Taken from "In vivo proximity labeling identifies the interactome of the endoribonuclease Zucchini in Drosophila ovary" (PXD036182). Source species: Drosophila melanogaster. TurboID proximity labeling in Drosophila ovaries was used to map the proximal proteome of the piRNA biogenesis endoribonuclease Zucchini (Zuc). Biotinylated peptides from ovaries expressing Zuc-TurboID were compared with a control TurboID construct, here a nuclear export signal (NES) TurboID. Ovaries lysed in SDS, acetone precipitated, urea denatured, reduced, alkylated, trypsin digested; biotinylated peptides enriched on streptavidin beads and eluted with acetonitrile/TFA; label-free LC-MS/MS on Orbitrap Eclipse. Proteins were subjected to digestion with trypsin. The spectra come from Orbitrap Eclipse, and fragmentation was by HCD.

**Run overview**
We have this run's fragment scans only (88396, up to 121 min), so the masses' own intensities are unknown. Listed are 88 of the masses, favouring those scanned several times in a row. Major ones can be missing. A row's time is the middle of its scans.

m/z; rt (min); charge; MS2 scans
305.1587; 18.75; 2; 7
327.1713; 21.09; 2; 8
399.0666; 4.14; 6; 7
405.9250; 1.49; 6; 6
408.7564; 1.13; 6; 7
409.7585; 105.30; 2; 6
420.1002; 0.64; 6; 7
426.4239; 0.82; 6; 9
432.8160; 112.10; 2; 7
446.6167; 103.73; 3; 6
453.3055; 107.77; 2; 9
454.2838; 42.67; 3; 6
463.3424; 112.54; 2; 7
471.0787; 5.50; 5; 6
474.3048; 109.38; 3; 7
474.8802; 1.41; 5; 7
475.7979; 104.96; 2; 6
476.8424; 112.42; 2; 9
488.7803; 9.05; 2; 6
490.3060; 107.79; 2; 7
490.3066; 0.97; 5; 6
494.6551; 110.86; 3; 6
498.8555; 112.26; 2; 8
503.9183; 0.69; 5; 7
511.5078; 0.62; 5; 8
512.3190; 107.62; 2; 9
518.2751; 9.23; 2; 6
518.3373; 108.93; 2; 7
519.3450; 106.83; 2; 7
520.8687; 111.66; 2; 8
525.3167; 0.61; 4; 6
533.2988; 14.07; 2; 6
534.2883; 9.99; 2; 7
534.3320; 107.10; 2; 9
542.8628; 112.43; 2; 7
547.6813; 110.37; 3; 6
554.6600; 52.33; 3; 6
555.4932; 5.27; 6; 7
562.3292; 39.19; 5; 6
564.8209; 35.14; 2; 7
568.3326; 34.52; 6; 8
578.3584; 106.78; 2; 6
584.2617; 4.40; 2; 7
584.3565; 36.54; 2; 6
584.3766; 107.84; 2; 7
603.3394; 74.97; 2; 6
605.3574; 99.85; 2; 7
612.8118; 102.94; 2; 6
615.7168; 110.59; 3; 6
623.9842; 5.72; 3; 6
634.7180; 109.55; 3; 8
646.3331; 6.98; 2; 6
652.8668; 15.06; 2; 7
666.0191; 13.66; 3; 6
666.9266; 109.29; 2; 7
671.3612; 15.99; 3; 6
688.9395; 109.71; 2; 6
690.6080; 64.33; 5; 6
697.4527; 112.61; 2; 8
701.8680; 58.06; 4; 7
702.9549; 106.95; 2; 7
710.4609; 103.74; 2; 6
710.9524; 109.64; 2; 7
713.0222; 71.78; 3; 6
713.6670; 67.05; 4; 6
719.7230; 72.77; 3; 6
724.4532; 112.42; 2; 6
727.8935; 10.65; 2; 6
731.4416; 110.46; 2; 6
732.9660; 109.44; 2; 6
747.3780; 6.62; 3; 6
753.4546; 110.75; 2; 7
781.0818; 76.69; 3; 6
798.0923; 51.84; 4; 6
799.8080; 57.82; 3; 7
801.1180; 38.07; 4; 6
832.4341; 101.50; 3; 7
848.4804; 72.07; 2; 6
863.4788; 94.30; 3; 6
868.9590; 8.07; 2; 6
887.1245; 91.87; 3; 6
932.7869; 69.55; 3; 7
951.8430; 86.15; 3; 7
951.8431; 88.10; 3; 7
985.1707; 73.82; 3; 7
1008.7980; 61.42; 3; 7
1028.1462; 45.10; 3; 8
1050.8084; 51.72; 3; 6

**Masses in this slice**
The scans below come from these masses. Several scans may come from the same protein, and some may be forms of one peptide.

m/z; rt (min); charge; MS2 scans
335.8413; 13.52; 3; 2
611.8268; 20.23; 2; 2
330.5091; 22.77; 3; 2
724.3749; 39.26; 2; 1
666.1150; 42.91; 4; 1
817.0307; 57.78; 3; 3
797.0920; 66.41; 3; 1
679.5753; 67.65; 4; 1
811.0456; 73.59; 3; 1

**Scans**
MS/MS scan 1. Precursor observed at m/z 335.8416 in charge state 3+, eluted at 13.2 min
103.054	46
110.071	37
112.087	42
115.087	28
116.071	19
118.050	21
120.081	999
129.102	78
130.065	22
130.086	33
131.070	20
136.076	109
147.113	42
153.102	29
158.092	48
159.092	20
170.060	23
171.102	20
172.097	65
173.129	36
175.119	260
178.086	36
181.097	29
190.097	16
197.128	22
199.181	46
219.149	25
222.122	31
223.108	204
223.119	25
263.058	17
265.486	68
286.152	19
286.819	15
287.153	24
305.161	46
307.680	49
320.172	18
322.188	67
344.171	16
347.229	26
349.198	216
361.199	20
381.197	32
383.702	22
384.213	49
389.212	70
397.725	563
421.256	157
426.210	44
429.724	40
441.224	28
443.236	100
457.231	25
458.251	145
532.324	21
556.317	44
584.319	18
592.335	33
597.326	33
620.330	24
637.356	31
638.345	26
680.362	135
Peptide: FPM(ox)RPWR
Assignment confidence: 0.99
Peak assignments: 112.087 is immonium R-17; 120.081 is immonium F; 158.092 is y1-17; 159.092 is immonium W; 175.119 is y1; 286.819 is y6^3; 307.680 is y4^2; 344.171 is y2-17; 349.198 is y5-64^2; 361.199 is y2; 381.197 is y5^2; 397.725 is y6-64^2; 429.724 is y6^2; 441.224 is y3-17; 458.251 is y3; 597.326 is y4-17

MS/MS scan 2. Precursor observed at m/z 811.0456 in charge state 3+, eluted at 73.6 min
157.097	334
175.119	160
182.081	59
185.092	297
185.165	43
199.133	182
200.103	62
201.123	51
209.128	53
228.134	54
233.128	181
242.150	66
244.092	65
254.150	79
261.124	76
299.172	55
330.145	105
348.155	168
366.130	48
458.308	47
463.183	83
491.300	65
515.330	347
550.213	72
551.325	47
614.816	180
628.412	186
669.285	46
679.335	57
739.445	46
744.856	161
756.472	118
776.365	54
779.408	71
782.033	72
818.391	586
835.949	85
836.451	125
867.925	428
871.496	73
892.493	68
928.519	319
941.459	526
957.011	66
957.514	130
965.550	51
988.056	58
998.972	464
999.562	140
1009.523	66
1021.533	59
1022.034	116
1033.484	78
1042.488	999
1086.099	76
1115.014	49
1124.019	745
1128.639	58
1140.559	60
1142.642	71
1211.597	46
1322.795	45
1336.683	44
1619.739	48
Peptide: SPYSDFVFMEAMFRQGYLSR
Assignment confidence: 0.99
Peak assignments: 157.097 is a2; 175.119 is y1; 185.092 is b2; 201.123 is internal LS; 233.128 is internal PY-28; 261.124 is internal PY; 330.145 is b3-18; 348.155 is b3; 366.130 is internal YSD; 463.183 is internal PYSD; 550.213 is b5; 614.816 is y10^2; 679.335 is y11^2; 744.856 is y12^2; 782.033 is y19^3; 818.391 is y13^2; 867.925 is y14^2; 941.459 is y15^2; 998.972 is y16^2; 1009.523 is y8-17; 1033.484 is y17-18^2; 1042.488 is y17^2; 1115.014 is y18-18^2; 1124.019 is y18^2; 1140.559 is y9-17; 1211.597 is y10-17

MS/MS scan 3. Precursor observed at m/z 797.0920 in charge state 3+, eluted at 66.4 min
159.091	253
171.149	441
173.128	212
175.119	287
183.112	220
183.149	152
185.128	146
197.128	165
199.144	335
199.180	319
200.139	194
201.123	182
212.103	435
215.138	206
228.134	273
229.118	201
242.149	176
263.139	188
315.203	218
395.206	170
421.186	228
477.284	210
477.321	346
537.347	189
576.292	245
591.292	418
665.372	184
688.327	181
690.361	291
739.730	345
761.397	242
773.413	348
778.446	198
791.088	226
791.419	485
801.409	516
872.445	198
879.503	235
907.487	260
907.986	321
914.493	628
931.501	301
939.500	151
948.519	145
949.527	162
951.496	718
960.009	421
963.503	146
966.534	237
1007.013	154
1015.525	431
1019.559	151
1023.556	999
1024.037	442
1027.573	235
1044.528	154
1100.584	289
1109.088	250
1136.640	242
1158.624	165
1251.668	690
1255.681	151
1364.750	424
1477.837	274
Peptide: ATGLQSC(cam)VMVIRILRDLC(cam)QR
Assignment confidence: 0.90
Peak assignments: 175.119 is y1; 212.103 is b3-18; 576.292 is y4; 739.730 is y18^3; 773.413 is y19^3; 791.088 is p-18^3; 791.419 is p-17^3; 907.487 is b16^2; 907.986 is y14-17^2; 951.496 is y15-17^2; 960.009 is y15^2; 1015.525 is y16-17^2; 1024.037 is y16^2; 1100.584 is y18-17^2; 1109.088 is y18^2
Likely interfering peptide: SAKAASGDLIIIDLGSTLTNFKR, charge 3, m/z 797.78; its peaks: 665.372 is y5; 688.327 is b8; 801.409 is b9; 879.503 is y7; 914.493 is b10; 966.534 is y8; 1023.556 is y9; 1027.573 is b11; 1136.640 is y10; 1251.668 is y11; 1255.681 is b13; 1364.750 is y12; 1477.837 is y13

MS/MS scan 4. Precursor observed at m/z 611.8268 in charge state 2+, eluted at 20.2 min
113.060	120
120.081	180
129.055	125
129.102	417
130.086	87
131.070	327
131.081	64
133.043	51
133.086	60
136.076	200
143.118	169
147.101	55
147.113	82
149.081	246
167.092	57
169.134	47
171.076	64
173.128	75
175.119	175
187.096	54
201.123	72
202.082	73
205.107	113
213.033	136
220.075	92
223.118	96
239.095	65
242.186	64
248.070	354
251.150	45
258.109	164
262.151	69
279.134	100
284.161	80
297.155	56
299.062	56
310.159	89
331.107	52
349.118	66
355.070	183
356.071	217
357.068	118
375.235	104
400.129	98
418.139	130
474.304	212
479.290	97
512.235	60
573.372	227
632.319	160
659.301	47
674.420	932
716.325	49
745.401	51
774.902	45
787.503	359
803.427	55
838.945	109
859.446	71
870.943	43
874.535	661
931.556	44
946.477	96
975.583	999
Peptide: SC(cam)TSITVVTVR
Assignment confidence: 0.99
Peak assignments: 133.043 is immonium C(cam); 173.128 is internal SI-28; 175.119 is y1; 201.123 is internal SI; 220.075 is a2; 248.070 is b2; 331.107 is b3-18; 349.118 is b3; 375.235 is y3; 418.139 is b4-18; 474.304 is y4; 479.290 is y9-18^2; 573.372 is y5; 674.420 is y6; 787.503 is y7; 874.535 is y8; 975.583 is y9

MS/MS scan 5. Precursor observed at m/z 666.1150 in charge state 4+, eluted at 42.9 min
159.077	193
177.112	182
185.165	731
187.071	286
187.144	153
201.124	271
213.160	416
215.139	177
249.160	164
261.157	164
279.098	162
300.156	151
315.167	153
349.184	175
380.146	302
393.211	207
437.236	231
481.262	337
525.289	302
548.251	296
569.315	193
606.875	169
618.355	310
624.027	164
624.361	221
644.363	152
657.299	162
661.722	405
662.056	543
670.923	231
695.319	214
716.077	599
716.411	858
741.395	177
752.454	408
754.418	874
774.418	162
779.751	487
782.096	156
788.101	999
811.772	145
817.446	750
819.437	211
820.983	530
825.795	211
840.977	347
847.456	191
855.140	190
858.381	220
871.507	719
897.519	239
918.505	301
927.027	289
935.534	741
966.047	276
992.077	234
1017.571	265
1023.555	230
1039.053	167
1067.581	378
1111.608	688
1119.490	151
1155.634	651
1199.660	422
Peptide: ADLTDYIQTHYKASRIVLAAAGGVK
Assignment confidence: 0.90
Peak assignments: 159.077 is a2; 187.071 is b2; 300.156 is b3; 380.146 is internal TDY; 606.875 is y13^2; 624.027 is y18^3; 624.361 is y18^3+i; 661.722 is y19^3; 662.056 is y19^3+i; 670.923 is y14^2; 716.077 is y20^3; 716.411 is y20^3+i; 752.454 is y15^2; 754.418 is y21^3; 788.101 is y22^3; 820.983 is y16^2; 825.795 is y23^3; 871.507 is y17^2; 927.027 is y18-17^2; 935.534 is y18^2; 992.077 is y19^2
Likely interfering peptide: NSIVVIDATPFR, charge 2, m/z 666.37; its peaks: 315.167 is b3; 819.437 is y7; 918.505 is y8; 1017.571 is y9

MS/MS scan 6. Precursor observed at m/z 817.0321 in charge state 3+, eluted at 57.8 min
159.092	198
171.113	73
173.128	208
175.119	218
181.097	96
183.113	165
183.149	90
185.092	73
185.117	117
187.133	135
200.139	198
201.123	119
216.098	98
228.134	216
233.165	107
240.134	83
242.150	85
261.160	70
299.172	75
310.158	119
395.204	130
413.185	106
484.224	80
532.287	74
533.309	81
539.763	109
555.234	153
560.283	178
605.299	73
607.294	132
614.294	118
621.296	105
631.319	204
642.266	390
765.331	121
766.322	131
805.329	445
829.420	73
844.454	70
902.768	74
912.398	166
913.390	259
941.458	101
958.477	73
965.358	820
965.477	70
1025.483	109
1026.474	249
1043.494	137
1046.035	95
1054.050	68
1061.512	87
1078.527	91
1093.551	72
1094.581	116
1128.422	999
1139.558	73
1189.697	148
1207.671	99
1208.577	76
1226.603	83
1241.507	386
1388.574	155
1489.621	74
Peptide: FGQNIAPTMTFLYC(cam)YSC(cam)GYR
Assignment confidence: 0.99
Peak assignments: 175.119 is y1; 200.139 is internal NI-28; 228.134 is internal NI; 233.165 is internal FL-28; 261.160 is internal FL; 299.172 is internal NIA; 395.204 is y3; 532.287 is a5; 555.234 is y4; 560.283 is b5; 614.294 is b6-17; 631.319 is b6; 642.266 is y5; 805.329 is y6; 829.420 is b8; 965.358 is y7; 1043.494 is b10-18; 1061.512 is b10; 1128.422 is y8; 1208.577 is b11; 1241.507 is y9; 1388.574 is y10; 1489.621 is y11

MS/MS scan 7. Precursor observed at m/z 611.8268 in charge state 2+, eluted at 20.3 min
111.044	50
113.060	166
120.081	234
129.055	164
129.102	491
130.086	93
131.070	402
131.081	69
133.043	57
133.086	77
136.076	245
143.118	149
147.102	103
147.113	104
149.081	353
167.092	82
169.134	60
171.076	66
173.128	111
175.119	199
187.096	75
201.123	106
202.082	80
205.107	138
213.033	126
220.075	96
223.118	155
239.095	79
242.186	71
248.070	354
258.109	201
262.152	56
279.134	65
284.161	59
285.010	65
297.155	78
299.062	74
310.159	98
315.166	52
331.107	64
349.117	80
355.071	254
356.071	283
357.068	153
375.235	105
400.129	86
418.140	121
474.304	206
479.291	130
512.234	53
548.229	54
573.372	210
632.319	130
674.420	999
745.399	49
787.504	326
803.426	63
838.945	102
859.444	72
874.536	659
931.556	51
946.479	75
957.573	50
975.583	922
Same precursor as scan 4 and at about the same time. Shared peaks include scan 4's y1, y3, y4, y5, y6, y7, y8 and y9.
Peptide: SC(cam)TSITVVTVR
Assignment confidence: 0.99
Peak assignments: 133.043 is immonium C(cam); 173.128 is internal SI-28; 175.119 is y1; 201.123 is internal SI; 220.075 is a2; 248.070 is b2; 331.107 is b3-18; 349.117 is b3; 375.235 is y3; 418.140 is b4-18; 474.304 is y4; 479.291 is y9-18^2; 573.372 is y5; 674.420 is y6; 787.504 is y7; 874.536 is y8; 957.573 is y9-18; 975.583 is y9

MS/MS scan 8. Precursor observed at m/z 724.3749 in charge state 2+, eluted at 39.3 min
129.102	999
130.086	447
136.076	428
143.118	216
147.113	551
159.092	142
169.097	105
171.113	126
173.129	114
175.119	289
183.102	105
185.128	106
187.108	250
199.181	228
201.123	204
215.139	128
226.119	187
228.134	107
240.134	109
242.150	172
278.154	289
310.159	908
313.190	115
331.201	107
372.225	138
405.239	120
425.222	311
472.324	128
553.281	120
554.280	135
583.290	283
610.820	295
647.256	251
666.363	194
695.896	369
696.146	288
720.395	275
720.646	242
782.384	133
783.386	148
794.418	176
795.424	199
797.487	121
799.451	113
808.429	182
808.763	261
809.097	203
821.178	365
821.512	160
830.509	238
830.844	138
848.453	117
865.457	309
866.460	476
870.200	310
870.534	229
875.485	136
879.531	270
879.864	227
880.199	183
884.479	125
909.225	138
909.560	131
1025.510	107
Peptide: LDK(bio)AQLQFMK
Assignment confidence: 0.90
Peak assignments: 129.102 is y1-18; 130.086 is y1-17; 147.113 is y1; 201.123 is a2; 278.154 is y2; 425.222 is y3; 553.281 is y4; 583.290 is b3; 666.363 is y5; 782.384 is b5; 794.418 is y6; 865.457 is y7

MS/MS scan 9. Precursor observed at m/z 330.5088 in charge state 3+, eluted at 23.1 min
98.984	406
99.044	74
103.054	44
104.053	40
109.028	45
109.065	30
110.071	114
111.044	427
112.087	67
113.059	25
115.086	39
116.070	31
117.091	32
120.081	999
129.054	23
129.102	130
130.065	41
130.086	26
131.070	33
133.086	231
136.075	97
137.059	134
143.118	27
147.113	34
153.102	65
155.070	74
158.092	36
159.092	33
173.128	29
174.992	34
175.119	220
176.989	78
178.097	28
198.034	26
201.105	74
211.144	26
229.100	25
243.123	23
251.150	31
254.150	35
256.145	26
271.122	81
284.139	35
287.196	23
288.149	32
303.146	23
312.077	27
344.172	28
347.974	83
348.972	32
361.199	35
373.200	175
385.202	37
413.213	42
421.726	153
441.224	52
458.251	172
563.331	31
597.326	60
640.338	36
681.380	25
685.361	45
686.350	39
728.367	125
Compared with scan 1, this peptide measures about 16.00 Da lighter. The peaks in common include that scan's y1, y2 and y3. Moved by the same mass, divided by the ion's charge: scan 1's y5^2 to 373.200, y6^2 to 421.726.
Peptide: FPMRPWR
Assignment confidence: 0.99
Peak assignments: 104.053 is immonium M; 112.087 is immonium R-17; 120.081 is immonium F; 158.092 is y1-17; 159.092 is immonium W; 175.119 is y1; 201.105 is internal PM-28; 229.100 is internal PM; 256.145 is internal PW-28; 284.139 is internal PW; 288.149 is internal MR; 344.172 is y2-17; 361.199 is y2; 373.200 is y5^2; 385.202 is internal PMR; 413.213 is y6-17^2; 421.726 is y6^2; 441.224 is y3-17; 458.251 is y3; 597.326 is y4-17; 728.367 is y5-17

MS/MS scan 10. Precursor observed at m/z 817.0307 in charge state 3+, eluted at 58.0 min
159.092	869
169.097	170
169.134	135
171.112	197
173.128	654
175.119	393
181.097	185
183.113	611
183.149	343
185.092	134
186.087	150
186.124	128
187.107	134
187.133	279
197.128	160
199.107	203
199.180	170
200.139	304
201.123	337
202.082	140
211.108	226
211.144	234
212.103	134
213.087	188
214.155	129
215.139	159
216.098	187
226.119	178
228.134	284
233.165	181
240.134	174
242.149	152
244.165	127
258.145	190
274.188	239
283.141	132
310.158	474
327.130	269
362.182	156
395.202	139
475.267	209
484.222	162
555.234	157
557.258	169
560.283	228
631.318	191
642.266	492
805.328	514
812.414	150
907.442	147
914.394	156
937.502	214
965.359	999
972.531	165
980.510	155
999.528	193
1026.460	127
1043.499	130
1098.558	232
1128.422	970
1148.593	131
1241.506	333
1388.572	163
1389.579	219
Same precursor as scan 6 and at about the same time. The peaks in common include scan 6's y3, y4, y5, y6, y7, y8, y9 and y10.
Peptide: FGQNIAPTMTFLYC(cam)YSC(cam)GYR
Assignment confidence: 0.99
Peak assignments: 175.119 is y1; 395.202 is y3; 555.234 is y4; 560.283 is b5; 631.318 is b6; 642.266 is y5; 805.328 is y6; 965.359 is y7; 1043.499 is b10-18; 1128.422 is y8; 1241.506 is y9; 1388.572 is y10; 1389.579 is y10+i

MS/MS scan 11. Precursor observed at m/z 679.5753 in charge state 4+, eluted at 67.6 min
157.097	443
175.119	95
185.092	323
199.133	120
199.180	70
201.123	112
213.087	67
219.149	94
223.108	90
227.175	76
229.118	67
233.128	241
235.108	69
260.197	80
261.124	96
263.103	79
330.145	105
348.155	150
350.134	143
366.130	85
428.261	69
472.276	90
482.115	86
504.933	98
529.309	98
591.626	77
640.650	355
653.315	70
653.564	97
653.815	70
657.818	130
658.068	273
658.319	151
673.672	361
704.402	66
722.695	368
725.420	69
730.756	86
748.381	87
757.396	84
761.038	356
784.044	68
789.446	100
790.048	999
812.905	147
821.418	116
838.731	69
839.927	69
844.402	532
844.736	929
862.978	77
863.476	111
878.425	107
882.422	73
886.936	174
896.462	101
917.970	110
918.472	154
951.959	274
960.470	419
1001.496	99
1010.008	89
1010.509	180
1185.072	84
Relative to scan 2, the neutral mass is about 284.16 Da heavier. Recurring here: scan 2's b2, b3 and y1. Moved by the same mass, divided by the ion's charge: scan 2's y11^2 to 821.418 (y14^2 here), y12^2 to 886.936 (y15^2 here), y13^2 to 960.470 (y16^2 here), y14^2 to 1010.008 (y17^2 here).
Peptide: SPYSDFVFMEAMFRQGYLSRGAR
Assignment confidence: 0.90
Peak assignments: 157.097 is a2; 175.119 is y1; 185.092 is b2; 201.123 is internal LS; 233.128 is internal PY-28; 235.108 is internal DF-28; 261.124 is internal PY; 263.103 is internal DF; 330.145 is b3-18; 348.155 is b3; 350.134 is internal SDF; 366.130 is internal YSD; 504.933 is y13^3; 591.626 is y15^3; 640.650 is y16^3; 657.818 is y22^4; 658.068 is y22^4+i; 658.319 is y22^4+2i; 673.672 is y17^3; 722.695 is y18^3; 748.381 is y13-17^2; 761.038 is y19^3; 790.048 is y20^3; 812.905 is y14-17^2; 821.418 is y14^2; 844.402 is y21^3; 844.736 is y21^3+i; 878.425 is y15-17^2; 886.936 is y15^2; 951.959 is y16-17^2; 960.470 is y16^2; 1001.496 is y17-17^2; 1010.008 is y17^2; 1010.509 is y17^2+i

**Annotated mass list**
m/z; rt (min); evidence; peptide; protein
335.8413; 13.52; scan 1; FPM(ox)RPWR; Zn72D
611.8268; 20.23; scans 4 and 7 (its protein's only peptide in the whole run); SC(cam)TSITVVTVR; CG8399 (rests on one peptide)
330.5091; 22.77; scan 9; FPMRPWR; Zn72D
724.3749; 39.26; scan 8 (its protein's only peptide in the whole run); LDK(bio)AQLQFMK; Ccdc56 (rests on one peptide)
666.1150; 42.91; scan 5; ADLTDYIQTHYKASRIVLAAAGGVK; UQCR-C1
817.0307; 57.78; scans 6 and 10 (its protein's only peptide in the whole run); FGQNIAPTMTFLYC(cam)YSC(cam)GYR; SelT (rests on one peptide)
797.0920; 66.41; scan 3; ATGLQSC(cam)VMVIRILRDLC(cam)QR; Zn72D
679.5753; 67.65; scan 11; SPYSDFVFMEAMFRQGYLSRGAR; ND-42
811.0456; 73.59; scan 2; SPYSDFVFMEAMFRQGYLSR; ND-42

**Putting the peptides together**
- Scans 1, 3 and 9: 2 peptides of Zinc-finger protein at 72D, isoform B (Zn72D, Q86BI3). These scans cover residues 708-727 and 831-837 of its 884 residues.
- Scans 2 and 11: 2 peptides of NADH dehydrogenase [ubiquinone] 1 alpha subcomplex subunit 10, mitochondrial (ND-42, P91929). These scans cover residues 190-212 of its 407 residues.